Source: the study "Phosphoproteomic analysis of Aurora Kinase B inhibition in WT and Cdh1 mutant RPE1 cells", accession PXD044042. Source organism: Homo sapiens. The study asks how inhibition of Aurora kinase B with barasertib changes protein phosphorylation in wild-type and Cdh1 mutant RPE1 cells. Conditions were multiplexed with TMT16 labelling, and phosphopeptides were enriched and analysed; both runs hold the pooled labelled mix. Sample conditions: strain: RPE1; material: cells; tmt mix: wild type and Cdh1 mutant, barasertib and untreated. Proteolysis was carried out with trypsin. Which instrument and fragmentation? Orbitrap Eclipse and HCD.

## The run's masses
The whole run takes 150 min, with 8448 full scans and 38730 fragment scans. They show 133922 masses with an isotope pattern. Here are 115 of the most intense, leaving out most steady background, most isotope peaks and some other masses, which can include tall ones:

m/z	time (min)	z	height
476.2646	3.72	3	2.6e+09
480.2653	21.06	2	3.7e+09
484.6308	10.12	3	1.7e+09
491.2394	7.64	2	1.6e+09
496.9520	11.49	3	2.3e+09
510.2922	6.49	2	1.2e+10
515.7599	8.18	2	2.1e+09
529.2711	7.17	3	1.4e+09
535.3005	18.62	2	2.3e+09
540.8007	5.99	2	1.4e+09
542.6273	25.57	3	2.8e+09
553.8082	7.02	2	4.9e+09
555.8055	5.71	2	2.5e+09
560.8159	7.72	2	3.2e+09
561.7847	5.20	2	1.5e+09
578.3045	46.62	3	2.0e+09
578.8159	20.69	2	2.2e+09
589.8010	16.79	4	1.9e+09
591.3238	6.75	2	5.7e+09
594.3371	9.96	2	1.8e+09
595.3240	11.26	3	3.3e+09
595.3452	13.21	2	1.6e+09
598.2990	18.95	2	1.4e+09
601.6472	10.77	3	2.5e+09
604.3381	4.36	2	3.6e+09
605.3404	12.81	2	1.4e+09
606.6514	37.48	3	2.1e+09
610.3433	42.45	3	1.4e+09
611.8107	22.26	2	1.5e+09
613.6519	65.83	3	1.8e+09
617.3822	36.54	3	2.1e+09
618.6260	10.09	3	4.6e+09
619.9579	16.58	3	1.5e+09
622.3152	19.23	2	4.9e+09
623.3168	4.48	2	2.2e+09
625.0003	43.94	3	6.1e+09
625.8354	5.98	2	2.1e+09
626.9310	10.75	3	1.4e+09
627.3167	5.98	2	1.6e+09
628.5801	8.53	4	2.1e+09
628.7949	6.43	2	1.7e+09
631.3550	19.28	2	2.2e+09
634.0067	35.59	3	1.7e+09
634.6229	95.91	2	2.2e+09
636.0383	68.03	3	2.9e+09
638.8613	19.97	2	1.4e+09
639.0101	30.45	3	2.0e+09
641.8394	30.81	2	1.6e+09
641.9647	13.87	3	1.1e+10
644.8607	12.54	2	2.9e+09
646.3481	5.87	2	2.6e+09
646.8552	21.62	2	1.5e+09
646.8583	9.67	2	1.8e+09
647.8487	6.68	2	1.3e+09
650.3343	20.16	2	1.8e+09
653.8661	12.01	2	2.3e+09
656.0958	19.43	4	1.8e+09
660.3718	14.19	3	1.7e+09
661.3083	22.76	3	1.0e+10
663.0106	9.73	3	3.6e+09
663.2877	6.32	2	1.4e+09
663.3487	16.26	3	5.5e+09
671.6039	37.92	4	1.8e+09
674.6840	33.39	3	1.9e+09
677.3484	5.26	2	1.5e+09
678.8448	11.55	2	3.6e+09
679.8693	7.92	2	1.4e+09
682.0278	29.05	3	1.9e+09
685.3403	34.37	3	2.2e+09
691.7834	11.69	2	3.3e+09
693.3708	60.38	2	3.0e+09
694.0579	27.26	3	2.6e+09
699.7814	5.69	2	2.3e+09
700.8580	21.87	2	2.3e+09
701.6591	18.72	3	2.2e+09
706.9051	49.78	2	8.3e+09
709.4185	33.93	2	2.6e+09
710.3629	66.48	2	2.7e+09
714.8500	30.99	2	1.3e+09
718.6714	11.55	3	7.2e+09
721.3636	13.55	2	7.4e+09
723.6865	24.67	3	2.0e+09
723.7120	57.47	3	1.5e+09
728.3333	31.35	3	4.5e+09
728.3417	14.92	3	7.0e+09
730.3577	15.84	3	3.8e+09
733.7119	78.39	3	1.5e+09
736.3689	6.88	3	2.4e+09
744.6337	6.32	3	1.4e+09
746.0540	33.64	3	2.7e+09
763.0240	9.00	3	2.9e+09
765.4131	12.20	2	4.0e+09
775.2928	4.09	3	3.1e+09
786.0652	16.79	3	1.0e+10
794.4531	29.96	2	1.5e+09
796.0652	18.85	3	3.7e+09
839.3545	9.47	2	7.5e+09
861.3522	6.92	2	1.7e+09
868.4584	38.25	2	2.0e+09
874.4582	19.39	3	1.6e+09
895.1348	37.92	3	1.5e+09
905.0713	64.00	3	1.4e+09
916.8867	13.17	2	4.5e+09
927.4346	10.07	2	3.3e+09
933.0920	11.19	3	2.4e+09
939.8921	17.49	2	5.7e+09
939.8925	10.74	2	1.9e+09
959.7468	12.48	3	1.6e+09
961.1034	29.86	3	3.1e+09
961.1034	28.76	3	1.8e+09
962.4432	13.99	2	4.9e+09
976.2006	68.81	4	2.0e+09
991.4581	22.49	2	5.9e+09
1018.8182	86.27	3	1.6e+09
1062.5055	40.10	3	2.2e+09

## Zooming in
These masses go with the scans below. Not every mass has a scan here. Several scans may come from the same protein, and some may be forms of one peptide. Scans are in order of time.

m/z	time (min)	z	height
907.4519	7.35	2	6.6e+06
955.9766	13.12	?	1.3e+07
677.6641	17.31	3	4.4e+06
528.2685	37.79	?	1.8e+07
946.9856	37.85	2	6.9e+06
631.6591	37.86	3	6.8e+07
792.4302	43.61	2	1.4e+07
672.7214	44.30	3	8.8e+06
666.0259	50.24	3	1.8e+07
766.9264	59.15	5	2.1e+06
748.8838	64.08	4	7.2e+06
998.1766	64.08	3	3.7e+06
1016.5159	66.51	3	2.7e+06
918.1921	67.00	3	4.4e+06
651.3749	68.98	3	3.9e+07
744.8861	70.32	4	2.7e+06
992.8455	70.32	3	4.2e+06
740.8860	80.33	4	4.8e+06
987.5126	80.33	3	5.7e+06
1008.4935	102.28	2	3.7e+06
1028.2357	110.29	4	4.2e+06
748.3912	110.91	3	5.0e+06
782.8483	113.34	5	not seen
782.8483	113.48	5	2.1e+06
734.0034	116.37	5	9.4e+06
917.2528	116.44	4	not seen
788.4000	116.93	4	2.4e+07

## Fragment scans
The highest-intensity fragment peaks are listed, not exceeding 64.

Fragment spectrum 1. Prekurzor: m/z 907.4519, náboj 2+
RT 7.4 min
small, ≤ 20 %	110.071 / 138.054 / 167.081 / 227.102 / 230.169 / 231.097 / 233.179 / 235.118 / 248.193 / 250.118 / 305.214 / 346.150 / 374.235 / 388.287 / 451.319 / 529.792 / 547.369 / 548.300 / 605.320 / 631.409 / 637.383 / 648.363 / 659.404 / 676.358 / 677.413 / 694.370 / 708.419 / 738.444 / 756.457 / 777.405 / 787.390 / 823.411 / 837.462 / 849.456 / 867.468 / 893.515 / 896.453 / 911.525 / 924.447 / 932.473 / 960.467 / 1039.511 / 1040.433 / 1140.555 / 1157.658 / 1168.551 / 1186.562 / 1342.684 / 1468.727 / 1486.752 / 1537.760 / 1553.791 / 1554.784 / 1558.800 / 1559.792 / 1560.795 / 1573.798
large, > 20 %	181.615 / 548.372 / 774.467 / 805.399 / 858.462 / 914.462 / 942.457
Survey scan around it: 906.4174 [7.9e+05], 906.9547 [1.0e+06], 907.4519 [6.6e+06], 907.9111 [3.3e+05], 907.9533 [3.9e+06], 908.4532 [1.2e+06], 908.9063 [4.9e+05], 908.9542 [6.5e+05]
Assignments:
  451.32 y1
  548.37 y2
  677.41 y3
  774.47 y4
  911.53 y5
  1342.68 y10
  1040.43 b7
  659.40 y3-H2O
  756.46 y4-H2O
  893.52 y5-H2O
  548.30 b3-H3PO4
  605.32 b4-H3PO4
  676.36 b5-H3PO4
  805.40 b6-H3PO4
  942.46 b7-H3PO4
  1039.51 b8-H3PO4
  1168.55 b9-H3PO4
  858.46 p-H3PO4 2+
  227.10 int(PE)
  235.12 int(HP)
  110.07 H immonium
  305.21 whole tag
Candidate: [TMTpro]-S[Phospho]SSGAEHPEPK[TMTpro] 0.95
From: Ras-associated and pleckstrin homology domains-containing protein 1 (RAPH1, Q70E73)

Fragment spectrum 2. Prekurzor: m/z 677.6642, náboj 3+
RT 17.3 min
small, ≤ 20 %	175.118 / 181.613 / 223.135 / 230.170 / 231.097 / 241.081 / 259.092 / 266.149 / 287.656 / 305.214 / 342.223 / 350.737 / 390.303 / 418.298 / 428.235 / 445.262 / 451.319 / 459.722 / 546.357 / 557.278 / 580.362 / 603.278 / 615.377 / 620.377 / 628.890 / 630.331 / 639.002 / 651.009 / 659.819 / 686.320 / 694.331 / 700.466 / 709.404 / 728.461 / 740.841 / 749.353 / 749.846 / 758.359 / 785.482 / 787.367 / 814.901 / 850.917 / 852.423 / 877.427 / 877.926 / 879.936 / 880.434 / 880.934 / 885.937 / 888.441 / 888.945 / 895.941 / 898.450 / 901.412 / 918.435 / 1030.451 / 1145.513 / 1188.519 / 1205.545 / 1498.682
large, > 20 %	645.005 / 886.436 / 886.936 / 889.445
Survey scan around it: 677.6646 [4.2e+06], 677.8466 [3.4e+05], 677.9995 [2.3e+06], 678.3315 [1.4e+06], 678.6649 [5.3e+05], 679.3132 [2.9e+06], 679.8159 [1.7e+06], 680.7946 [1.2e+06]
Assignments:
  175.12 y1
  445.26 y3
  223.14 y3 2+
  287.66 y4 2+
  918.44 y7
  459.72 y7 2+
  1205.55 y10
  603.28 y10 2+
  659.82 y11 2+
  418.30 b1
  546.36 b2
  428.24 y3-NH3
  557.28 y4-NH3
  686.32 y5-NH3
  787.37 y6-NH3
  901.41 y7-NH3
  1030.45 y8-NH3
  1188.52 y10-NH3
  694.33 y12-H3PO4 2+
  758.36 y13-H3PO4 2+
  615.38 b3-H3PO4
  728.46 b4-H3PO4
  785.48 b5-H3PO4
  390.30 a1
  645.01 p-H3PO4 3+
  231.10 int(TE)
  241.08 int(EE-H2O)
  259.09 int(EE)
  305.21 whole tag
Candidate: [TMTpro]-LQS[Phospho]IGTENTEENRR 0.99
From: Fructose-bisphosphate aldolase A (ALDOA, P04075)

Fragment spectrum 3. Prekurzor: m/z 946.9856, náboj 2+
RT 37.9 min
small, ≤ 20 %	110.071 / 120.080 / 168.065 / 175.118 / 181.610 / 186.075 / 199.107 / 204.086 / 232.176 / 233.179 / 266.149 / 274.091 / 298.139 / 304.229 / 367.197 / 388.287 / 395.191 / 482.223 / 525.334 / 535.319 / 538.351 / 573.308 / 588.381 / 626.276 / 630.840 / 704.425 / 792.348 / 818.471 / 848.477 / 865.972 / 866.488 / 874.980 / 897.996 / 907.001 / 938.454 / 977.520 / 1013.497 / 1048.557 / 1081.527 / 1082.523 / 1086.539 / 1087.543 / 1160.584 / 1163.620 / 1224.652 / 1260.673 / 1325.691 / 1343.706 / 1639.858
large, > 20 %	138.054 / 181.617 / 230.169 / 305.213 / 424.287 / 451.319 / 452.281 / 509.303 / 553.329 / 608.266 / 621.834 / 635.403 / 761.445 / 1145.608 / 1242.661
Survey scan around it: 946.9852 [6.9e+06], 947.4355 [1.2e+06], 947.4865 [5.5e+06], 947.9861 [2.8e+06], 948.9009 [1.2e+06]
Assignments:
  451.32 y1
  538.35 y2
  635.40 y3
  452.28 b1
  553.33 b2
  818.47 b5
  704.43 y4-H3PO4
  761.45 y5-H3PO4
  848.48 y6-H3PO4
  977.52 y7-H3PO4
  1048.56 y8-H3PO4
  1145.61 y9-H3PO4
  573.31 y9-H3PO4 2+
  1242.66 y10-H3PO4
  621.83 y10-H3PO4 2+
  1343.71 y11-H3PO4
  535.32 b2-H2O
  1160.58 b9-H3PO4
  424.29 a1
  525.33 a2
  898.00 p-H3PO4 2+
  199.11 int(TP)
  266.15 int(PPA)
  298.14 int(PAE)
  367.20 int(TPPA)
  395.19 int(PPAE)
  482.22 int(PPAES)
  120.08 F immonium
  305.21 whole tag
Candidate: [TMTpro]-FTPPAESGS[Phospho]PSK[TMTpro] 0.98
From: Ras-associated and pleckstrin homology domains-containing protein 1 (RAPH1, Q70E73)

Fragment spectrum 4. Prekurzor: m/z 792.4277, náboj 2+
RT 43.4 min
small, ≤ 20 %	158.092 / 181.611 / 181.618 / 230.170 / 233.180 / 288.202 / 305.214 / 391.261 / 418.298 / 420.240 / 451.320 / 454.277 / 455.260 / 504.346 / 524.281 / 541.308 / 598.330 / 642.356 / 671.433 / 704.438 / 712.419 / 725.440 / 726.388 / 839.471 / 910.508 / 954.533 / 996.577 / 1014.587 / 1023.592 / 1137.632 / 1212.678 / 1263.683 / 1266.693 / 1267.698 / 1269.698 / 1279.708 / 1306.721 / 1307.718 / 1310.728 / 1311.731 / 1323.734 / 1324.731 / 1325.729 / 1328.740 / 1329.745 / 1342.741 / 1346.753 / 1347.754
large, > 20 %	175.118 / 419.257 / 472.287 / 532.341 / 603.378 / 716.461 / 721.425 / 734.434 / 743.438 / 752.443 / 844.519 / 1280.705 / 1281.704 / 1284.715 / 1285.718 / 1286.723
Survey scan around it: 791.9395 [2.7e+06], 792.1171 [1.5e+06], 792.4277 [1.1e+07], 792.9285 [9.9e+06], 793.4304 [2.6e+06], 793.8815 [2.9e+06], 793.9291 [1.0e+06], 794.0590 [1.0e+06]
Assignments:
  175.12 y1
  288.20 y2
  472.29 y4
  419.26 b1
  532.34 b2
  603.38 b3
  716.46 b4
  844.52 b5
  158.09 y1-NH3
  454.28 y4-H2O
  455.26 y4-NH3
  541.31 y5-H3PO4
  642.36 y6-H3PO4
  954.53 y9-H3PO4
  1014.59 b7-H3PO4
  391.26 a1
  504.35 a2
  743.44 p-H3PO4 2+
  305.21 whole tag
Candidate: [TMTpro]-NIAIQTS[Phospho]PSLR 0.98
From: Protein INSYN2B (INSYN2B, A6NMK8)

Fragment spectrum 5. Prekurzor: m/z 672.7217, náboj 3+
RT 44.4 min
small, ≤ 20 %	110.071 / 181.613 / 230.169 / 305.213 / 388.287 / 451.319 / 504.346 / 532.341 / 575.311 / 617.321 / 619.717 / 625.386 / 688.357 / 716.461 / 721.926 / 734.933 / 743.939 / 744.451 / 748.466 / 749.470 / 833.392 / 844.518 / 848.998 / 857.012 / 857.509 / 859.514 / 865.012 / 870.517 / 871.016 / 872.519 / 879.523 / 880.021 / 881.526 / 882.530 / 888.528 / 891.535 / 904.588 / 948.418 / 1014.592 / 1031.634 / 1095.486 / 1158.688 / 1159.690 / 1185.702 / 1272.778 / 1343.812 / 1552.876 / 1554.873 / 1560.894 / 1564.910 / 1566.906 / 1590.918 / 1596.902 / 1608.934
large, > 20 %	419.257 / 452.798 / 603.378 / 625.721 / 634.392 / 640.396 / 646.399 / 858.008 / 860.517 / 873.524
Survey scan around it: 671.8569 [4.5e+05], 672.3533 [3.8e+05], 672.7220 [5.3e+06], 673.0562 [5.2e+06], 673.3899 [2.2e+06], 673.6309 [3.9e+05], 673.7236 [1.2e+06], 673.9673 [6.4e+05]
Relative to scan 4, the neutral mass is about 432.30 Da heavier. The peaks in common include scan 4's b1, b2, b3, b4 and b5. Moved by the same mass: scan 4's y4 to 904.59 (y5 here).
Assignments:
  451.32 y1
  904.59 y5
  452.80 y5 2+
  419.26 b1
  532.34 b2
  603.38 b3
  716.46 b4
  844.52 b5
  1014.59 b7-H3PO4
  504.35 a2
  305.21 whole tag
Candidate: [TMTpro]-NIAIQTS[Phospho]PSLRK[TMTpro] 0.85 or [TMTpro]-NIAIQT[Phospho]SPSLRK[TMTpro] 0.10
From: Protein INSYN2B (INSYN2B, A6NMK8)

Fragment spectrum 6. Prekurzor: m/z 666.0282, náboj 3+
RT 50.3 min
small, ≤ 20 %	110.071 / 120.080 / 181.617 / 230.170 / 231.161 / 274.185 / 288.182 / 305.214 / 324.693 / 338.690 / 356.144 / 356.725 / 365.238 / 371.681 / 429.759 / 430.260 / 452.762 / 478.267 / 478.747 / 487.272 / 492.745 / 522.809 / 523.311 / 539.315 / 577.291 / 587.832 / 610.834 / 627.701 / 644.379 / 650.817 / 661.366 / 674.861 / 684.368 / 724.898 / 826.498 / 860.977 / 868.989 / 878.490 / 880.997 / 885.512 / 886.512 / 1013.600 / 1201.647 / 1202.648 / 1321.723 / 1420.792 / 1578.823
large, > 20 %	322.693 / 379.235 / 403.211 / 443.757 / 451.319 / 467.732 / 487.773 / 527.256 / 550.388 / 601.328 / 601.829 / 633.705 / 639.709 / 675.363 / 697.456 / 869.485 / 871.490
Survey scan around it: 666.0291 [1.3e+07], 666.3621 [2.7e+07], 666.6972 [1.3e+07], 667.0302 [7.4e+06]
Assignments:
  451.32 y1
  550.39 y2
  697.46 y3
  826.50 y4
  231.16 b1 2+
  288.18 b2 2+
  371.68 b3 2+
  492.75 b5 2+
  644.38 b3-H3PO4
  322.69 b3-H3PO4 2+
  379.24 b4-H3PO4 2+
  886.51 b5-H3PO4
  443.76 b5-H3PO4 2+
  487.27 b6-H3PO4 2+
  527.26 b6-H2O 2+
  1201.65 b8-H3PO4
  601.33 b8-H3PO4 2+
  674.86 b9-H3PO4 2+
  120.08 F immonium
  305.21 whole tag
  487.77 b6-H3PO4 2+ isotope
Candidate: [TMTpro]-RNS[Phospho]LESVEFVK[TMTpro] 0.99
From: Protein INSYN2B (INSYN2B, A6NMK8)

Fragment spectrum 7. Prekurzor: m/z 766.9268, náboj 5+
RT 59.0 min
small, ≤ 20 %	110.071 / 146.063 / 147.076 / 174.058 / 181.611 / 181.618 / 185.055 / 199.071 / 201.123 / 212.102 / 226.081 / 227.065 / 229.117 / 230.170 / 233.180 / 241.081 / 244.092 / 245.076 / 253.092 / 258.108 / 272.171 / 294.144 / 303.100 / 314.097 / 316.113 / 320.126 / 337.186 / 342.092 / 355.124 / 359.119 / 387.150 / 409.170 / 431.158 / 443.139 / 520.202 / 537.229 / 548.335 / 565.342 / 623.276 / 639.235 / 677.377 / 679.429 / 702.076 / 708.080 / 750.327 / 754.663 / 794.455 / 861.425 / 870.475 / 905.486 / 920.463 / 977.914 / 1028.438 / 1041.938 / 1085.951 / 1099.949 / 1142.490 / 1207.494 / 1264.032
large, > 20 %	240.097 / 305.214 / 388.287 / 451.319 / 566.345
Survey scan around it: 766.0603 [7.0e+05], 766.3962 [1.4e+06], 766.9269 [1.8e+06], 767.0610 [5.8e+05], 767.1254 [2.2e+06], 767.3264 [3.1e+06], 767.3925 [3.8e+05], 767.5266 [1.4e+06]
Assignments:
  451.32 y1
  566.35 y2
  679.43 y3
  794.46 y4
  174.06 b1
  303.10 b2
  431.16 b3
  548.34 y2-H2O
  905.49 y5-NH3
  146.06 a1
  201.12 int(ID-CO)
  227.07 int(DE-H2O)
  229.12 int(ID)
  240.10 int(EQ-H2O)
  244.09 int(DQ)
  245.08 int(DE)
  253.09 int(DH)
  258.11 int(EQ)
  359.12 int(DQD)
  387.15 int(GAEE)
  677.38 int(DK[TMTpro]E)
  110.07 H immonium
  305.21 whole tag
Candidate: [Acetyl]-MEQLS[Phospho]DEEIDHGAEEDS[Phospho]DK[TMTpro]EDQDLDK[TMTpro] 0.90
From: Ras-associated and pleckstrin homology domains-containing protein 1 (RAPH1, Q70E73)

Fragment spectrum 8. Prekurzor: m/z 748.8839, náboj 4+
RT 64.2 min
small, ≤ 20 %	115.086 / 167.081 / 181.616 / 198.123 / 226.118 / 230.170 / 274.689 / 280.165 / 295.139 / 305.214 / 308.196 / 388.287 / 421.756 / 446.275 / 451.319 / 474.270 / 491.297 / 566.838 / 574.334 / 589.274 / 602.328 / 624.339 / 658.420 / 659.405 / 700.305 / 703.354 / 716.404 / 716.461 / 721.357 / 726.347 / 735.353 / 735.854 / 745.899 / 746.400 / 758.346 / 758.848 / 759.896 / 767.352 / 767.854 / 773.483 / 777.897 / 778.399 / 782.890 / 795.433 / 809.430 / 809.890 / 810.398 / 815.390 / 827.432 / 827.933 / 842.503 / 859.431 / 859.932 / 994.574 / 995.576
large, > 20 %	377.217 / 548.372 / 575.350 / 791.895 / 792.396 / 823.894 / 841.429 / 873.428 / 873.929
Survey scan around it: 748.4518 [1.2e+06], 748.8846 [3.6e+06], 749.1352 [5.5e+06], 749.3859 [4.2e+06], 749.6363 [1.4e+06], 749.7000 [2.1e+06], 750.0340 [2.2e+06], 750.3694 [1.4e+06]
Assignments:
  451.32 y1
  548.37 y2
  274.69 y2 2+
  773.48 y4
  624.34 y8 2+
  767.35 b10 2+
  823.89 b11 2+
  873.43 b12 2+
  658.42 y3-H2O
  659.41 y3-NH3
  842.50 y5-H3PO4
  421.76 y5-H3PO4 2+
  575.35 y8-H3PO4 2+
  758.35 b10-H2O 2+
  308.20 int(PPL)
  700.31 int(PPLS[Phospho]PQ)
  305.21 whole tag
  758.85 b10-H2O 2+ isotope
  767.85 b10 2+ isotope
  873.93 b12 2+ isotope
Candidate: [TMTpro]-M[Oxidation]ESM[Oxidation]NRPYTSLVPPLS[Phospho]PQPK[TMTpro] 0.90
From: Ras-associated and pleckstrin homology domains-containing protein 1 (RAPH1, Q70E73)

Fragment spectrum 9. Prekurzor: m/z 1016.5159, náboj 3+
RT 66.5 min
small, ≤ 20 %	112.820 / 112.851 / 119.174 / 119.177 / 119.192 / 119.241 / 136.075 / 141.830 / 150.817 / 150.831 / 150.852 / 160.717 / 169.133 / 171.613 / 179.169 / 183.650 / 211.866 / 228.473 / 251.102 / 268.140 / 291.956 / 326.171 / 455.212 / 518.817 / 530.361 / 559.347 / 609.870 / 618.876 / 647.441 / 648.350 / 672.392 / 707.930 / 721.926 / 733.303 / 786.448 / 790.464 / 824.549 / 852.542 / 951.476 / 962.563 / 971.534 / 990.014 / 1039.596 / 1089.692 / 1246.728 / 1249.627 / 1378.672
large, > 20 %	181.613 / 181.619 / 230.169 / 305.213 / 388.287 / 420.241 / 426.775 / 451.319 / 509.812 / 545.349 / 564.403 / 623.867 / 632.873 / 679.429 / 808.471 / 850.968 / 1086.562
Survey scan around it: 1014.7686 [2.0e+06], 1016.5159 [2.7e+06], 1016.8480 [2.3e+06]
Assignments:
  451.32 y1
  564.40 y2
  679.43 y3
  808.47 y4
  971.53 y5
  1086.56 y6
  1249.63 y7
  1378.67 y8
  420.24 b1
  852.54 b2
  426.78 b2 2+
  790.46 y4-H2O
  509.81 b4-H3PO4 2+
  559.35 b5-H3PO4 2+
  1246.73 b6-H3PO4
  623.87 b6-H3PO4 2+
  672.39 b7-H3PO4 2+
  721.93 b8-H3PO4 2+
  786.45 b9-H3PO4 2+
  850.97 b10-H3PO4 2+
  990.01 b12-H3PO4 2+
  824.55 a2
  326.17 int(VEP)
  455.21 int(EPVE)
  530.36 int(K[TMTpro]P)
  733.30 int(PVEEYD)
  136.08 Y immonium
  305.21 whole tag
Candidate: [TMTpro]-DK[TMTpro]PS[Phospho]VEPVEEYDYEDLK[TMTpro] 0.99
From: HBS1-like protein (HBS1L, Q9Y450)

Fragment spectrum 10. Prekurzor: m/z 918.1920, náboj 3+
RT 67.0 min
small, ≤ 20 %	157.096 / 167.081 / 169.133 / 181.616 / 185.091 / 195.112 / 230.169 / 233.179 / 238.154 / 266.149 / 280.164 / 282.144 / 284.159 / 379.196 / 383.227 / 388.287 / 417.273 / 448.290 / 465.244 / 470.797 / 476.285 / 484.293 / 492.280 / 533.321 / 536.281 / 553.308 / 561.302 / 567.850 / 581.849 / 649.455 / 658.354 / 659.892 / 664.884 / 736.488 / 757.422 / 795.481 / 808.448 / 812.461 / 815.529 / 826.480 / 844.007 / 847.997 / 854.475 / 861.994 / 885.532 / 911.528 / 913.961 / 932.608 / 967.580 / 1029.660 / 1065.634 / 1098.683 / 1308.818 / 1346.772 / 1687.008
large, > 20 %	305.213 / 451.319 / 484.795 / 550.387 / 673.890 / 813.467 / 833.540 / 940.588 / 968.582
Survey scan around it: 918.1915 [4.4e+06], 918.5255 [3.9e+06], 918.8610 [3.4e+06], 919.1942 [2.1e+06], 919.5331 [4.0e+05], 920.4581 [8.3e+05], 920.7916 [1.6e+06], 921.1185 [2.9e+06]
Assignments:
  451.32 y1
  550.39 y2
  649.46 y3
  736.49 y4
  833.54 y5
  417.27 y5 2+
  932.61 y6
  1029.66 y7
  465.24 b1
  536.28 b2
  968.58 b3
  484.80 b3 2+
  1065.63 b4
  533.32 b4 2+
  581.85 b5 2+
  1346.77 b7
  673.89 b7 2+
  815.53 y5-H2O
  1098.68 y8-H3PO4
  1308.82 y10-H3PO4
  795.48 y13-H3PO4 2+
  1687.01 y14-H3PO4
  844.01 y14-H3PO4 2+
  476.29 b3-NH3 2+
  664.88 b7-H2O 2+
  813.47 b10-H3PO4 2+
  861.99 b11-H3PO4 2+
  911.53 b12-H3PO4 2+
  940.59 a3
  885.53 p-H3PO4 3+
  157.10 int(PS-CO)
  167.08 int(PS-H2O)
  185.09 int(PS)
  195.11 int(PP)
  266.15 int(VPS-H2O)
  282.14 int(PPS)
  284.16 int(VPS)
  379.20 int(PPPS)
  383.23 int(VPSV)
  492.28 int(PPSPL)
  305.21 whole tag
Candidate: [TMTpro]-C[Carbamidomethyl]AK[TMTpro]PPPSPLS[Phospho]PVPSVVK[TMTpro] 0.99
From: Ras-associated and pleckstrin homology domains-containing protein 1 (RAPH1, Q70E73)

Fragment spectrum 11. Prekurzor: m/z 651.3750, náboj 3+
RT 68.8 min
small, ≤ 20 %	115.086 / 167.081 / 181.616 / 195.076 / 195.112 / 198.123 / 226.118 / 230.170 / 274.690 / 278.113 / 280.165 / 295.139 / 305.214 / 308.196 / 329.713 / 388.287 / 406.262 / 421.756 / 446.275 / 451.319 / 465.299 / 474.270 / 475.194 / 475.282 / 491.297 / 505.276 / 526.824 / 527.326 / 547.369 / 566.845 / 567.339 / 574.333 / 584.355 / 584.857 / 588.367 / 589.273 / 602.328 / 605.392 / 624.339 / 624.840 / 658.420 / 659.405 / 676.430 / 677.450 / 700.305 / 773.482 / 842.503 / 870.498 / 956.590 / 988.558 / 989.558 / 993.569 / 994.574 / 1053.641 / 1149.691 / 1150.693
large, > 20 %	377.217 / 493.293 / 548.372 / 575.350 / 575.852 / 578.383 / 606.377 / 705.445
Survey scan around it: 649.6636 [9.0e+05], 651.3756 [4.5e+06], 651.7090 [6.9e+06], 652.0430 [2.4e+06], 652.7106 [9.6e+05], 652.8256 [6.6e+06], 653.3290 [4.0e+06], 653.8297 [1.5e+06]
Compared with scan 8, this peptide measures about 1040.40 Da lighter. The peaks in common include that scan's y1, y2, y2 2+, y4 and y8 2+.
Assignments:
  451.32 y1
  548.37 y2
  274.69 y2 2+
  676.43 y3
  773.48 y4
  624.34 y8 2+
  406.26 b1
  493.29 b2
  606.38 b3
  705.45 b4
  658.42 y3-H2O
  659.41 y3-NH3
  842.50 y5-H3PO4
  421.76 y5-H3PO4 2+
  526.82 y7-H3PO4 2+
  1149.69 y8-H3PO4
  575.35 y8-H3PO4 2+
  475.28 b2-H2O
  588.37 b3-H2O
  465.30 a2
  578.38 a3
  677.45 a4
  195.11 int(PP)
  198.12 int(PQ-CO)
  226.12 int(PQ)
  308.20 int(PPL)
  475.19 int(PPLS[Phospho])
  700.31 int(PPLS[Phospho]PQ)
  305.21 whole tag
Candidate: [TMTpro]-TSLVPPLS[Phospho]PQPK[TMTpro] 0.99
From: Ras-associated and pleckstrin homology domains-containing protein 1 (RAPH1, Q70E73)

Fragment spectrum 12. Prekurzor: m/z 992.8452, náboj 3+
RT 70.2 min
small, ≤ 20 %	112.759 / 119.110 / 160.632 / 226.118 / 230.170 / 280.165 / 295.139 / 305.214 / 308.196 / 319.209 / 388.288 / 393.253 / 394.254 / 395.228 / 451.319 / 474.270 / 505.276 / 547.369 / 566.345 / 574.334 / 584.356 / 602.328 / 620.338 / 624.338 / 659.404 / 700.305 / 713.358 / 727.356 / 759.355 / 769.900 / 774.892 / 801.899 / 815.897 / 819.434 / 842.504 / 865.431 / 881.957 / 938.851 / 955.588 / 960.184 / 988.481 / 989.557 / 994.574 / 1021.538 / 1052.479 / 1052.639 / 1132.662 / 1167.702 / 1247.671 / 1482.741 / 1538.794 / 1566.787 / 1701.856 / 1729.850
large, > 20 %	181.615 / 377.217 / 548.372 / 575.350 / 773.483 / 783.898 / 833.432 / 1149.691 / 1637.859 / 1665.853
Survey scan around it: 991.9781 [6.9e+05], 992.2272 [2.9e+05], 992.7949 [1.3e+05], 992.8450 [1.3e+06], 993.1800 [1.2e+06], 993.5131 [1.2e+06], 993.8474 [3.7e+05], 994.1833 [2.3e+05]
Against scan 8, the neutral mass is about 15.99 Da lighter. Recurring here: scan 8's y1, y2, y4 and y8 2+. Moved by the same mass, divided by the ion's charge: that scan's b10 2+ to 759.36, b11 2+ to 815.90, b12 2+ to 865.43.
Assignments:
  451.32 y1
  548.37 y2
  773.48 y4
  1247.67 y8
  624.34 y8 2+
  759.36 b10 2+
  815.90 b11 2+
  1729.85 b12
  865.43 b12 2+
  659.40 y3-NH3
  842.50 y5-H3PO4
  955.59 y6-H3PO4
  1052.64 y7-H3PO4
  1149.69 y8-H3PO4
  575.35 y8-H3PO4 2+
  1052.48 b6-NH3
  1566.79 b11-CH4SO
  1665.85 b12-CH4SO
  1701.86 a12
  960.18 p-H3PO4 3+
  226.12 int(PQ)
  308.20 int(PPL)
  700.31 int(PPLS[Phospho]PQ)
  305.21 whole tag
Candidate: [TMTpro]-M[Oxidation]ESMNRPYTSLVPPLS[Phospho]PQPK[TMTpro] 0.60 or [TMTpro]-MESM[Oxidation]NRPYTSLVPPLS[Phospho]PQPK[TMTpro] 0.30
From: Ras-associated and pleckstrin homology domains-containing protein 1 (RAPH1, Q70E73)

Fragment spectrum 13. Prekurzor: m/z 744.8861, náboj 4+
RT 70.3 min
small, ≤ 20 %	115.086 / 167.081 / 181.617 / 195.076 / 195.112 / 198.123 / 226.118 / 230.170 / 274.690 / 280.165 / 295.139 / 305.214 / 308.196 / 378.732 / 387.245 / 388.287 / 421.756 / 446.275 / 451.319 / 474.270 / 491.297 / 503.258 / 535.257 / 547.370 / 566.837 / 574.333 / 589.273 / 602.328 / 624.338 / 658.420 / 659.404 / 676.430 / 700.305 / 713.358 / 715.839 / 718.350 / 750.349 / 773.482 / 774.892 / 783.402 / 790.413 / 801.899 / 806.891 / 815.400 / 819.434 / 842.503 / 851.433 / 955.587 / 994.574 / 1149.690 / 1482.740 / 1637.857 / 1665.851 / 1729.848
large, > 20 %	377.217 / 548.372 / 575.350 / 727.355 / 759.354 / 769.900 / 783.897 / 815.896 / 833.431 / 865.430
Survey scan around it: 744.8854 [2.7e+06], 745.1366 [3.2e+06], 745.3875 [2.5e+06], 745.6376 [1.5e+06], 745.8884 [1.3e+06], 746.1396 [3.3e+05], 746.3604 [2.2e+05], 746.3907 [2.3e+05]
Compared with scan 8, the neutral mass is about 15.99 Da lighter. Recurring here: scan 8's y1, y2, y2 2+, y4 and y8 2+. Shifted by that mass, divided by the ion's charge: scan 8's b10 2+ to 759.35, b11 2+ to 815.90, b12 2+ to 865.43.
Assignments:
  451.32 y1
  548.37 y2
  274.69 y2 2+
  676.43 y3
  773.48 y4
  387.25 y4 2+
  624.34 y8 2+
  535.26 b6 2+
  715.84 b9 2+
  759.35 b10 2+
  815.90 b11 2+
  1729.85 b12
  865.43 b12 2+
  658.42 y3-H2O
  659.40 y3-NH3
  378.73 y4-NH3 2+
  842.50 y5-H3PO4
  421.76 y5-H3PO4 2+
  955.59 y6-H3PO4
  1149.69 y8-H3PO4
  575.35 y8-H3PO4 2+
  750.35 b10-H2O 2+
  806.89 b11-H2O 2+
  1665.85 b12-CH4SO
  195.11 int(PP)
  198.12 int(PQ-CO)
  226.12 int(PQ)
  308.20 int(PPL)
  700.31 int(PPLS[Phospho]PQ)
  305.21 whole tag
Candidate: [TMTpro]-M[Oxidation]ESMNRPYTSLVPPLS[Phospho]PQPK[TMTpro] 0.80 or [TMTpro]-MESM[Oxidation]NRPYTSLVPPLS[Phospho]PQPK[TMTpro] 0.20
From: Ras-associated and pleckstrin homology domains-containing protein 1 (RAPH1, Q70E73)

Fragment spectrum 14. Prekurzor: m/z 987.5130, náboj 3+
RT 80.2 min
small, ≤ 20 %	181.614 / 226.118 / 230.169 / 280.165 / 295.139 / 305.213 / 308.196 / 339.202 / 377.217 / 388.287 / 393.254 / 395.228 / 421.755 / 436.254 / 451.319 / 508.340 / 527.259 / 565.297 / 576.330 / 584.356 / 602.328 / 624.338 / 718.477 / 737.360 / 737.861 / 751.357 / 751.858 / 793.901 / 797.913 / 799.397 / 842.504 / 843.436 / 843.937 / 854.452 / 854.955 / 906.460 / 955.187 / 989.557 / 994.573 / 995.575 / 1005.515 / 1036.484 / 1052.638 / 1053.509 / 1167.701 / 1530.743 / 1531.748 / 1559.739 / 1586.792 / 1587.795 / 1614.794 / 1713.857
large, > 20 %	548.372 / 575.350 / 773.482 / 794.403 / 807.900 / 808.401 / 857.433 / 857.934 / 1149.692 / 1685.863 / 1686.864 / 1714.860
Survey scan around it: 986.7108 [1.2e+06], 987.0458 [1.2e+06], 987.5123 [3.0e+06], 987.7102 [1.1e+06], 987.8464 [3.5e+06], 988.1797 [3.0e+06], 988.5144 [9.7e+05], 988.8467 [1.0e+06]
Compared with scan 8, the neutral mass is about 31.99 Da lighter. Recurring here: scan 8's y1, y2, y4 and y8 2+. Moved by the same mass, divided by the ion's charge: that scan's b10 2+ to 751.36, b11 2+ to 807.90, b12 2+ to 857.43.
Assignments:
  451.32 y1
  548.37 y2
  773.48 y4
  624.34 y8 2+
  436.25 b1
  565.30 b2
  1053.51 b6
  527.26 b6 2+
  751.36 b10 2+
  1614.79 b11
  807.90 b11 2+
  1713.86 b12
  857.43 b12 2+
  842.50 y5-H3PO4
  421.76 y5-H3PO4 2+
  1052.64 y7-H3PO4
  1149.69 y8-H3PO4
  575.35 y8-H3PO4 2+
  1036.48 b6-NH3
  1586.79 a11
  1685.86 a12
  226.12 int(PQ)
  308.20 int(PPL)
  305.21 whole tag
  751.86 b10 2+ isotope
  808.40 b11 2+ isotope
  857.93 b12 2+ isotope
  1587.80 a11 isotope
  1686.86 a12 isotope
  1714.86 b12 isotope
Candidate: [TMTpro]-MESMNRPYTSLVPPLS[Phospho]PQPK[TMTpro] 0.99
From: Ras-associated and pleckstrin homology domains-containing protein 1 (RAPH1, Q70E73)

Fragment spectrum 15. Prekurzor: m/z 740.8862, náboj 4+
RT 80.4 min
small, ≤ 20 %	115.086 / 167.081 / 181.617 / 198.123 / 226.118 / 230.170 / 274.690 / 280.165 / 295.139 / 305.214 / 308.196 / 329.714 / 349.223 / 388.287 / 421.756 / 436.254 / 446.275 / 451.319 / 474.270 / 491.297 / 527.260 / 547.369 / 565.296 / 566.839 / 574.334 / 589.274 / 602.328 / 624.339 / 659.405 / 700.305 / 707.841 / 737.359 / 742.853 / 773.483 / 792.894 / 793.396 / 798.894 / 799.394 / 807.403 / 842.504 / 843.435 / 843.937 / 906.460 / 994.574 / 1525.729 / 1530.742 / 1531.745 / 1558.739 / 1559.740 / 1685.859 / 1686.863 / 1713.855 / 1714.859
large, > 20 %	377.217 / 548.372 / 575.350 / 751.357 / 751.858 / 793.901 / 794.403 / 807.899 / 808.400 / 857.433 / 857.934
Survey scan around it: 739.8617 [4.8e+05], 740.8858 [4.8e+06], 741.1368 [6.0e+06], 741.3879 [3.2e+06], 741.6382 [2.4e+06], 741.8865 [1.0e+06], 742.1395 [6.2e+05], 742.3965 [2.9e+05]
The same neutral mass as scan 14, in a different charge state and at about the same time. Recurring here: scan 14's b10 2+, b11 2+, b12, b12 2+, y1, y2, y4 and y8 2+.
Assignments:
  451.32 y1
  548.37 y2
  274.69 y2 2+
  773.48 y4
  624.34 y8 2+
  436.25 b1
  565.30 b2
  527.26 b6 2+
  707.84 b9 2+
  751.36 b10 2+
  807.90 b11 2+
  1713.86 b12
  857.43 b12 2+
  659.41 y3-NH3
  842.50 y5-H3PO4
  421.76 y5-H3PO4 2+
  575.35 y8-H3PO4 2+
  798.89 b11-H2O 2+
  1685.86 a12
  198.12 int(PQ-CO)
  226.12 int(PQ)
  308.20 int(PPL)
  700.31 int(PPLS[Phospho]PQ)
  305.21 whole tag
  751.86 b10 2+ isotope
  799.39 b11-H2O 2+ isotope
  808.40 b11 2+ isotope
  857.93 b12 2+ isotope
  1686.86 a12 isotope
  1714.86 b12 isotope
Candidate: [TMTpro]-MESMNRPYTSLVPPLS[Phospho]PQPK[TMTpro] 0.99
From: Ras-associated and pleckstrin homology domains-containing protein 1 (RAPH1, Q70E73)

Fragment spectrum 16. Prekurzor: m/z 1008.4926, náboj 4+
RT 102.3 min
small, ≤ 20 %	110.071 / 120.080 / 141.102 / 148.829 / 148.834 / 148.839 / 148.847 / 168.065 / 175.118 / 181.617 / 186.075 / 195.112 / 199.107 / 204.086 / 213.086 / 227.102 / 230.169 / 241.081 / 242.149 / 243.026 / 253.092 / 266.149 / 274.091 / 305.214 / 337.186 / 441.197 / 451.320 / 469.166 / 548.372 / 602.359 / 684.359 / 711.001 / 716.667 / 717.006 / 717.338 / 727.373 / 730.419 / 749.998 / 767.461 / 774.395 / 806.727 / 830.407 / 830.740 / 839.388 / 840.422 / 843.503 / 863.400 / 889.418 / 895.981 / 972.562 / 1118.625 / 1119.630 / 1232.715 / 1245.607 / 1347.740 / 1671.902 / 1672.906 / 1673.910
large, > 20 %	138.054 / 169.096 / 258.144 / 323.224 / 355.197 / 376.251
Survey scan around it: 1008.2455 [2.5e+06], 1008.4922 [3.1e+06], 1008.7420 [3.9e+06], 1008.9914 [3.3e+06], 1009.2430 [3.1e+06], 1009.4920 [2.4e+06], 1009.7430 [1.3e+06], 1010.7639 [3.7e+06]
Assignments:
  175.12 y1
  602.36 y5
  730.42 y6
  843.50 y7
  1118.63 y9
  1671.90 y14
  889.42 b11 2+
  727.37 b9-H3PO4 2+
  840.42 b11-H3PO4 2+
  110.07 H immonium
  120.08 F immonium
  305.21 whole tag
  1119.63 y9 isotope
  1672.91 y14 isotope
  1673.91 y14 2nd isotope
Candidate: [TMTpro]-K[TMTpro]TSDDGGDS[Phospho]PEHDTDIPEVDLFQLQVNTLR via the M+1 peak 0.35 or [TMTpro]-K[TMTpro]TS[Phospho]DDGGDSPEHDTDIPEVDLFQLQVNTLR via the M+1 peak 0.30 or [TMTpro]-K[TMTpro]T[Phospho]SDDGGDSPEHDTDIPEVDLFQ[Deamidated]LQVNTLR 0.15 or [TMTpro]-K[TMTpro]T[Phospho]SDDGGDSPEHDTDIPEVDLFQLQVNTLR via the M+1 peak 0.10
From: Histone deacetylase complex subunit SAP30L (SAP30L, Q9HAJ7)

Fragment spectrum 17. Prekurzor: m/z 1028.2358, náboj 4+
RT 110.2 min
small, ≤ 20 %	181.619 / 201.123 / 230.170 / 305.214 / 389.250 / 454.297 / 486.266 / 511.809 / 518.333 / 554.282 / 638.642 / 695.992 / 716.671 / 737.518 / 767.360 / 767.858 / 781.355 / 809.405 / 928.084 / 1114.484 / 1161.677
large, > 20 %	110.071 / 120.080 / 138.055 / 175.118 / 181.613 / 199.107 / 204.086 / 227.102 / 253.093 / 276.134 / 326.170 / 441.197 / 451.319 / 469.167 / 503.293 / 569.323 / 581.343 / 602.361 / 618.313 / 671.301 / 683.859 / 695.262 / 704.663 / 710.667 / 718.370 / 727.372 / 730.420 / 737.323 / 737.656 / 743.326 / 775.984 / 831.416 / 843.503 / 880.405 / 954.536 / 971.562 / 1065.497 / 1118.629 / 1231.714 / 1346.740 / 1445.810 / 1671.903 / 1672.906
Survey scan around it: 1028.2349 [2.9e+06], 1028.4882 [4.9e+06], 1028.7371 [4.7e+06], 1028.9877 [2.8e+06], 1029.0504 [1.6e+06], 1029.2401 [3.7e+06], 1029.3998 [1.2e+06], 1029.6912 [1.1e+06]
Assignments:
  175.12 y1
  389.25 y3
  503.29 y4
  602.36 y5
  730.42 y6
  843.50 y7
  971.56 y8
  1118.63 y9
  1231.71 y10
  1346.74 y11
  1445.81 y12
  1671.90 y14
  737.52 b1
  618.31 b5 2+
  775.98 b15 3+
  486.27 y4-NH3
  954.54 y8-NH3
  454.30 b3-H3PO4 2+
  511.81 b4-H3PO4 2+
  569.32 b5-H3PO4 2+
  683.86 b8-H3PO4 2+
  767.36 b9-H3PO4 2+
  880.41 b11-H3PO4 2+
  1114.48 b15-H3PO4 2+
  199.11 int(PE-CO)
  227.10 int(PE)
  253.09 int(HD)
  276.13 int(FQ)
  326.17 int(DIP)
  441.20 int(PEVD)
  469.17 int(HDTD)
  554.28 int(PEVDL)
  695.26 int(PEHDTD)
  110.07 H immonium
  120.08 F immonium
  305.21 whole tag
  767.86 b9-H3PO4 2+ isotope
  1672.91 y14 isotope
Candidate: [TMTpro]-K[TMTpro]TS[Phospho]DDGGDS[Phospho]PEHDTDIPEVDLFQLQVNTLR 0.75 or [TMTpro]-K[TMTpro]T[Phospho]SDDGGDS[Phospho]PEHDTDIPEVDLFQLQVNTLR 0.20
From: Histone deacetylase complex subunit SAP30L (SAP30L, Q9HAJ7)

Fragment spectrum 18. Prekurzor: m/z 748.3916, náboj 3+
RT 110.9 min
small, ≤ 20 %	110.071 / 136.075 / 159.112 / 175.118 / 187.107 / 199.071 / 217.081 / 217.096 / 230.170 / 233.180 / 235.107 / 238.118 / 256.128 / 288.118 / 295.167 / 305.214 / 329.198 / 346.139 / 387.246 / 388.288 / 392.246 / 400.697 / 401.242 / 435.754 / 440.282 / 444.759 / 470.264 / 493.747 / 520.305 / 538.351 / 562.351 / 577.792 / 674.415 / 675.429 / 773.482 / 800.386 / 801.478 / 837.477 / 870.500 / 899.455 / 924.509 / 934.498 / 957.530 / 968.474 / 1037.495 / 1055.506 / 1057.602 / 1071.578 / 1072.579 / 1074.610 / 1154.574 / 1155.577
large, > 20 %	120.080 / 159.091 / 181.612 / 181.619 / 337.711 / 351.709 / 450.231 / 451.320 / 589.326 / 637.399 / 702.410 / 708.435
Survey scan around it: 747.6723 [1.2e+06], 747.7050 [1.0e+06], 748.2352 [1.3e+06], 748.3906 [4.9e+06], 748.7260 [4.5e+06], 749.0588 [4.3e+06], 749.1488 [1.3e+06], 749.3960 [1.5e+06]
Assignments:
  451.32 y1
  637.40 y2
  708.44 y3
  837.48 y4
  924.51 y5
  1071.58 y6
  392.25 b1
  520.31 b2
  800.39 b4
  899.46 b5
  589.33 b3-H3PO4
  702.41 b4-H3PO4
  801.48 b5-H3PO4
  968.47 b6-H2O
  1055.51 b7-H2O
  1074.61 b8-H3PO4
  1154.57 b8-H2O
  159.11 int(VS-CO)
  187.11 int(VS)
  199.07 int(SE-H2O)
  217.08 int(SE)
  217.10 int(FS-H2O)
  235.11 int(FS)
  288.12 int(SEA)
  120.08 F immonium
  159.09 W immonium
  305.21 whole tag
  1072.58 y6 isotope
  1155.58 b8-H2O isotope
Candidate: [TMTpro]-SQS[Phospho]IVSSVFSEAWK[TMTpro] 0.99
From: Ras-associated and pleckstrin homology domains-containing protein 1 (RAPH1, Q70E73)

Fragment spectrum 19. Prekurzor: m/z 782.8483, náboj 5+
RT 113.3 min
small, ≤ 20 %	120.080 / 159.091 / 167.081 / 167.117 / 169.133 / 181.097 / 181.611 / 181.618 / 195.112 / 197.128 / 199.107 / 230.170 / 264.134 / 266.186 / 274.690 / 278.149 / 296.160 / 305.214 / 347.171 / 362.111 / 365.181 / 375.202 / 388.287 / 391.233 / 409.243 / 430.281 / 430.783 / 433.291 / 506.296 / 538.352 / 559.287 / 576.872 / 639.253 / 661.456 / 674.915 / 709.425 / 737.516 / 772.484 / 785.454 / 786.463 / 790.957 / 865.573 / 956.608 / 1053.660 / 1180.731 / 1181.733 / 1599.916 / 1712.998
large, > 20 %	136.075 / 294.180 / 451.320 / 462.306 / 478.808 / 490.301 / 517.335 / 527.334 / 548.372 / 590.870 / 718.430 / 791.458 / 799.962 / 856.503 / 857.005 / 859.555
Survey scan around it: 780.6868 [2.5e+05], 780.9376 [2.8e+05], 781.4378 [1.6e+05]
Assignments:
  451.32 y1
  548.37 y2
  274.69 y2 2+
  661.46 y3
  859.56 y5
  430.28 y5 2+
  956.61 y6
  478.81 y6 2+
  1053.66 y7
  527.33 y7 2+
  576.87 y8 2+
  737.52 b1
  865.57 b2
  433.29 b2 2+
  517.34 b4 2+
  1180.73 b5
  590.87 b5 2+
  674.92 b7 2+
  718.43 b8 2+
  799.96 b9 2+
  856.50 b10 2+
  709.43 b8-H2O 2+
  790.96 b9-H2O 2+
  167.12 int(PP-CO)
  169.13 int(PV-CO)
  181.10 int(PT-H2O)
  195.11 int(PP)
  197.13 int(PV)
  199.11 int(PT)
  278.15 int(PPT-H2O)
  294.18 int(PPV)
  296.16 int(PPT)
  362.11 int(PPS[Phospho])
  391.23 int(PPVP)
  409.24 int(PPTL)
  490.30 int(PPVPV)
  506.30 int(PPPTL)
  120.08 F immonium
  136.08 Y immonium
  305.21 whole tag
  430.78 y5 2+ isotope
  791.46 b9-H2O 2+ isotope
  857.01 b10 2+ isotope
  1181.73 b5 isotope
Candidate: [TMTpro]-K[TMTpro]QPAFPASYIPPS[Phospho]PPTPPVPVPPPTLPK[TMTpro] 0.65 or [TMTpro]-K[TMTpro]QPAFPASYIPPSPPT[Phospho]PPVPVPPPTLPK[TMTpro] 0.30
From: Ras-associated and pleckstrin homology domains-containing protein 1 (RAPH1, Q70E73)

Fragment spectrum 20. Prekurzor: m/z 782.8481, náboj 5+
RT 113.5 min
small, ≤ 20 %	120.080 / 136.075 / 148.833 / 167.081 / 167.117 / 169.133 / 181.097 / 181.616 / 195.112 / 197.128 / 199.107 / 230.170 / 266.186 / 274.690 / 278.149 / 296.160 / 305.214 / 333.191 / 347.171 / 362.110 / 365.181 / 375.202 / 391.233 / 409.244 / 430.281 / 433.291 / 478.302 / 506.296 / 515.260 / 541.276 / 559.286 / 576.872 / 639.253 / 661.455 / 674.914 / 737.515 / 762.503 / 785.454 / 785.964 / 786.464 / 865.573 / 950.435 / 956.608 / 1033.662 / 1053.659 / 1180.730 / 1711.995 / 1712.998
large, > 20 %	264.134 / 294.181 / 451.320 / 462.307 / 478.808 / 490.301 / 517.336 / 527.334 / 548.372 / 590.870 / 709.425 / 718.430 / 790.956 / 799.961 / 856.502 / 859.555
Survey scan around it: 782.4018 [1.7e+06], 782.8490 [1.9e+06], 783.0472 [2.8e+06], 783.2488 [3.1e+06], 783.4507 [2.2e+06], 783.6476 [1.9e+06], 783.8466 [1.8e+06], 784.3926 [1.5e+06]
Assignments:
  451.32 y1
  548.37 y2
  274.69 y2 2+
  661.46 y3
  762.50 y4
  859.56 y5
  430.28 y5 2+
  956.61 y6
  478.81 y6 2+
  1053.66 y7
  527.33 y7 2+
  576.87 y8 2+
  737.52 b1
  865.57 b2
  433.29 b2 2+
  1033.66 b4
  517.34 b4 2+
  1180.73 b5
  590.87 b5 2+
  674.91 b7 2+
  718.43 b8 2+
  799.96 b9 2+
  1712.00 b10
  856.50 b10 2+
  709.43 b8-H2O 2+
  790.96 b9-H2O 2+
  167.12 int(PP-CO)
  169.13 int(PV-CO)
  181.10 int(PT-H2O)
  195.11 int(PP)
  197.13 int(PV)
  199.11 int(PT)
  278.15 int(PPT-H2O)
  294.18 int(PPV)
  296.16 int(PPT)
  362.11 int(PPS[Phospho])
  391.23 int(PPVP)
  409.24 int(PPTL)
  490.30 int(PPVPV)
  506.30 int(PPPTL)
  120.08 F immonium
  136.08 Y immonium
  305.21 whole tag
  1713.00 b10 isotope
Candidate: [TMTpro]-K[TMTpro]QPAFPASYIPPS[Phospho]PPTPPVPVPPPTLPK[TMTpro] 0.65 or [TMTpro]-K[TMTpro]QPAFPASYIPPSPPT[Phospho]PPVPVPPPTLPK[TMTpro] 0.30
From: Ras-associated and pleckstrin homology domains-containing protein 1 (RAPH1, Q70E73)

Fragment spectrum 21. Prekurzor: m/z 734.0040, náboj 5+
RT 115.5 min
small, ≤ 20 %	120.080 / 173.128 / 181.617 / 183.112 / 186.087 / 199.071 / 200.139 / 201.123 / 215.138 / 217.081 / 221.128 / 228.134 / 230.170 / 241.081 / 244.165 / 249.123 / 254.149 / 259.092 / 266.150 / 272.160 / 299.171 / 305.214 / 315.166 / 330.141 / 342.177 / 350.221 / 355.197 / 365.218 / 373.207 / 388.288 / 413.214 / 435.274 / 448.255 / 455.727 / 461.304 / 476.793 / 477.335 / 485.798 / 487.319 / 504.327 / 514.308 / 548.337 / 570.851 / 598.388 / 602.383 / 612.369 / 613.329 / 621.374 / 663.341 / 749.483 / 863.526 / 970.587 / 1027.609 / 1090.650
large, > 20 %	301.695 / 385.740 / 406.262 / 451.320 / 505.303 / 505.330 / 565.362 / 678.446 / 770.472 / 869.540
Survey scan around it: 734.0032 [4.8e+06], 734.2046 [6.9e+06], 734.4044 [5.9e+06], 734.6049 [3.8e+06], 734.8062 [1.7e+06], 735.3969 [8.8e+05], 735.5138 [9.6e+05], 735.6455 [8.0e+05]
Assignments:
  451.32 y1
  565.36 y2
  678.45 y3
  749.48 y4
  863.53 y5
  1090.65 y7
  406.26 b1
  505.33 b2
  602.38 b3
  770.47 b5
  869.54 b6
  970.59 b7
  1027.61 b8
  548.34 y2-NH3
  487.32 b2-H2O
  477.34 a2
  173.13 int(VT-CO)
  183.11 int(VT-H2O)
  186.09 int(GQ)
  199.07 int(SE-H2O)
  200.14 int(IN-CO)
  201.12 int(VT)
  215.14 int(IT)
  217.08 int(SE)
  221.13 int(TF-CO)
  228.13 int(IN)
  241.08 int(EE-H2O)
  249.12 int(TF)
  254.15 int(AVT-H2O)
  259.09 int(EE)
  266.15 int(PPA)
  272.16 int(AVT)
  299.17 int(LNA)
  315.17 int(SIN)
  330.14 int(SGGQ)
  342.18 int(NLN)
  365.22 int(VPPA)
  373.21 int(TGIT)
  413.21 int(NLNA)
  120.08 F immonium
  305.21 whole tag
Candidate: [TMTpro]-TVPPAVTGITFLSGGQSEEEASINLNAINK[TMTpro] 0.90
From: Fructose-bisphosphate aldolase A (ALDOA, P04075)

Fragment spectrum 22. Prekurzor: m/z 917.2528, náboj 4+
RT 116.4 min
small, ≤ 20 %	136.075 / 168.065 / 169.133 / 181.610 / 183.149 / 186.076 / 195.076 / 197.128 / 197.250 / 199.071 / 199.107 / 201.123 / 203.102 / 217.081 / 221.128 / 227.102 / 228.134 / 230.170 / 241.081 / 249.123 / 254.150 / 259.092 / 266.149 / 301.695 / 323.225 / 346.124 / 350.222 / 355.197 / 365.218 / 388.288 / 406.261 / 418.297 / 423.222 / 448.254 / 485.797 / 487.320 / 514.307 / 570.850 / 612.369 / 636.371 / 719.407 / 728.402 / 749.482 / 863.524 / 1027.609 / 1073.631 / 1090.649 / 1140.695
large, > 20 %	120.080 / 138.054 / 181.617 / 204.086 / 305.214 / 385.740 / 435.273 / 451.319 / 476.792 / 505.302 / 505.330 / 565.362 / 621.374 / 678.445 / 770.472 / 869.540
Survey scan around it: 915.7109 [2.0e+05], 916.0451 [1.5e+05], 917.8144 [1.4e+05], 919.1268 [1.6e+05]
The same neutral mass as scan 21, at another charge. The peaks in common include scan 21's b6, b8, y1, y2, y3, y4, y5 and y7.
Assignments:
  451.32 y1
  565.36 y2
  678.45 y3
  749.48 y4
  863.52 y5
  1090.65 y7
  406.26 b1
  505.33 b2
  770.47 b5
  869.54 b6
  1027.61 b8
  1140.70 b9
  1073.63 y7-NH3
  487.32 b2-H2O
  266.15 int(PPA)
  346.12 int(SEE)
  365.22 int(VPPA)
  120.08 F immonium
  305.21 whole tag
Candidate: [TMTpro]-TVPPAVTGITFLSGGQSEEEASINLNAINK[TMTpro] 0.90
From: Fructose-bisphosphate aldolase A (ALDOA, P04075)

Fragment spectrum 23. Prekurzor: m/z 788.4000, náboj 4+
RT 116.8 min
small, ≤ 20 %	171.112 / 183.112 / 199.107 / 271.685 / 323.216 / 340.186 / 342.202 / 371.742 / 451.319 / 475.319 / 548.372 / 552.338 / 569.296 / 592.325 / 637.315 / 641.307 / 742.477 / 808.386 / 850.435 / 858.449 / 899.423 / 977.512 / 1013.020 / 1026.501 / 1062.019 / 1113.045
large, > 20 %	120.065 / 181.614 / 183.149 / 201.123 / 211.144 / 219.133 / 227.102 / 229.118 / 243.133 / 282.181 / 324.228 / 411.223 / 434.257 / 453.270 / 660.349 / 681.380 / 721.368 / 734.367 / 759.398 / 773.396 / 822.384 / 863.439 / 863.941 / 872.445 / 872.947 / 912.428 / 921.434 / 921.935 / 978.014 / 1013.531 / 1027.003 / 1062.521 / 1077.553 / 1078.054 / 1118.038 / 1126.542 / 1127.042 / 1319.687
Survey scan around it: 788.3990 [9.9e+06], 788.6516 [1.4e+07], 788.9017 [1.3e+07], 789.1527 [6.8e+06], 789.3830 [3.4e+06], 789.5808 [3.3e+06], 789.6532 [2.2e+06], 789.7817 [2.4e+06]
Assignments:
  451.32 y1
  548.37 y2
  323.22 y3 2+
  742.48 y4
  371.74 y4 2+
  734.37 b9 2+
Candidate: [TMTpro]-FHEVLQS[Phospho]LEEAEPVEEASPPPK[TMTpro] 0.20 or [TMTpro]-FHEVLQSLEEAEPVEEAS[Phospho]PPPK[TMTpro] 0.10
From: Protein INSYN2B (INSYN2B, A6NMK8), if the peptide is right

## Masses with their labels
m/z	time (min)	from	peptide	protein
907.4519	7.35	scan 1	[TMTpro]-S[Phospho]SSGAEHPEPK[TMTpro]	RAPH1
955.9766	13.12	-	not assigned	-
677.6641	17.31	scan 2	[TMTpro]-LQS[Phospho]IGTENTEENRR	ALDOA
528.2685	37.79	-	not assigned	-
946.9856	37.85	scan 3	[TMTpro]-FTPPAESGS[Phospho]PSK[TMTpro]	RAPH1
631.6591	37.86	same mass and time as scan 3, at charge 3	[TMTpro]-FTPPAESGS[Phospho]PSK[TMTpro]	RAPH1
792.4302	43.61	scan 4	[TMTpro]-NIAIQTS[Phospho]PSLR	INSYN2B
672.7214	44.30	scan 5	[TMTpro]-NIAIQTS[Phospho]PSLRK[TMTpro] (site uncertain)	INSYN2B
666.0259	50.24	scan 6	[TMTpro]-RNS[Phospho]LESVEFVK[TMTpro]	INSYN2B
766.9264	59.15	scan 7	[Acetyl]-MEQLS[Phospho]DEEIDHGAEEDS[Phospho]DK[TMTpro]EDQDLDK[TMTpro]	RAPH1
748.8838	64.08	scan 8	[TMTpro]-M[Oxidation]ESM[Oxidation]NRPYTSLVPPLS[Phospho]PQPK[TMTpro]	RAPH1
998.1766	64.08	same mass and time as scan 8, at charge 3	[TMTpro]-M[Oxidation]ESM[Oxidation]NRPYTSLVPPLS[Phospho]PQPK[TMTpro]	RAPH1
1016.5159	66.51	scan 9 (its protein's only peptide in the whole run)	[TMTpro]-DK[TMTpro]PS[Phospho]VEPVEEYDYEDLK[TMTpro]	HBS1L (rests on one peptide)
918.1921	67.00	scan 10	[TMTpro]-C[Carbamidomethyl]AK[TMTpro]PPPSPLS[Phospho]PVPSVVK[TMTpro]	RAPH1
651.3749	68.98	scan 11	[TMTpro]-TSLVPPLS[Phospho]PQPK[TMTpro]	RAPH1
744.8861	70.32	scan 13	[TMTpro]-M[Oxidation]ESMNRPYTSLVPPLS[Phospho]PQPK[TMTpro] (site uncertain)	RAPH1
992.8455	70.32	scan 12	[TMTpro]-M[Oxidation]ESMNRPYTSLVPPLS[Phospho]PQPK[TMTpro] (site uncertain)	RAPH1
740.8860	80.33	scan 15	[TMTpro]-MESMNRPYTSLVPPLS[Phospho]PQPK[TMTpro]	RAPH1
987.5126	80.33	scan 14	[TMTpro]-MESMNRPYTSLVPPLS[Phospho]PQPK[TMTpro]	RAPH1
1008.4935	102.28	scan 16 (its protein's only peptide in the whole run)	[TMTpro]-K[TMTpro]TSDDGGDS[Phospho]PEHDTDIPEVDLFQLQVNTLR via the M+1 peak (modification uncertain)	SAP30L (rests on one peptide)
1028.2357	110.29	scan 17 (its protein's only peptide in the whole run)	[TMTpro]-K[TMTpro]TS[Phospho]DDGGDS[Phospho]PEHDTDIPEVDLFQLQVNTLR (site uncertain)	SAP30L (rests on one peptide)
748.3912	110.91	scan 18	[TMTpro]-SQS[Phospho]IVSSVFSEAWK[TMTpro]	RAPH1
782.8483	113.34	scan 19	[TMTpro]-K[TMTpro]QPAFPASYIPPS[Phospho]PPTPPVPVPPPTLPK[TMTpro] (site uncertain)	RAPH1
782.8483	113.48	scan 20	[TMTpro]-K[TMTpro]QPAFPASYIPPS[Phospho]PPTPPVPVPPPTLPK[TMTpro] (site uncertain)	RAPH1
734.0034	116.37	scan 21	[TMTpro]-TVPPAVTGITFLSGGQSEEEASINLNAINK[TMTpro]	ALDOA
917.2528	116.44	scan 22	[TMTpro]-TVPPAVTGITFLSGGQSEEEASINLNAINK[TMTpro]	ALDOA
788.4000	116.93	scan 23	[TMTpro]-FHEVLQS[Phospho]LEEAEPVEEASPPPK[TMTpro] (only a guess)	INSYN2B, if the peptide is right

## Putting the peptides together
- Scans 1, 3, 7, 8, 10, 11, 12, 13, 14, 15, 18, 19 and 20: 8 peptides of Ras-associated and pleckstrin homology domains-containing protein 1 (RAPH1, Q70E73). These scans cover residues 1-26, 569-582, 595-614, 815-842, 847-863, 983-993 and 1004-1015 of its 1250 residues.
- Scans 2, 21 and 22: 2 peptides of Fructose-bisphosphate aldolase A (ALDOA, P04075). These scans cover residues 44-57 and 260-289 of its 364 residues.
- Scans 4, 5 and 6: 3 peptides of Protein INSYN2B (INSYN2B, A6NMK8). These scans cover residues 15-25 and 94-105 of its 535 residues. Scan 23 may belong here too.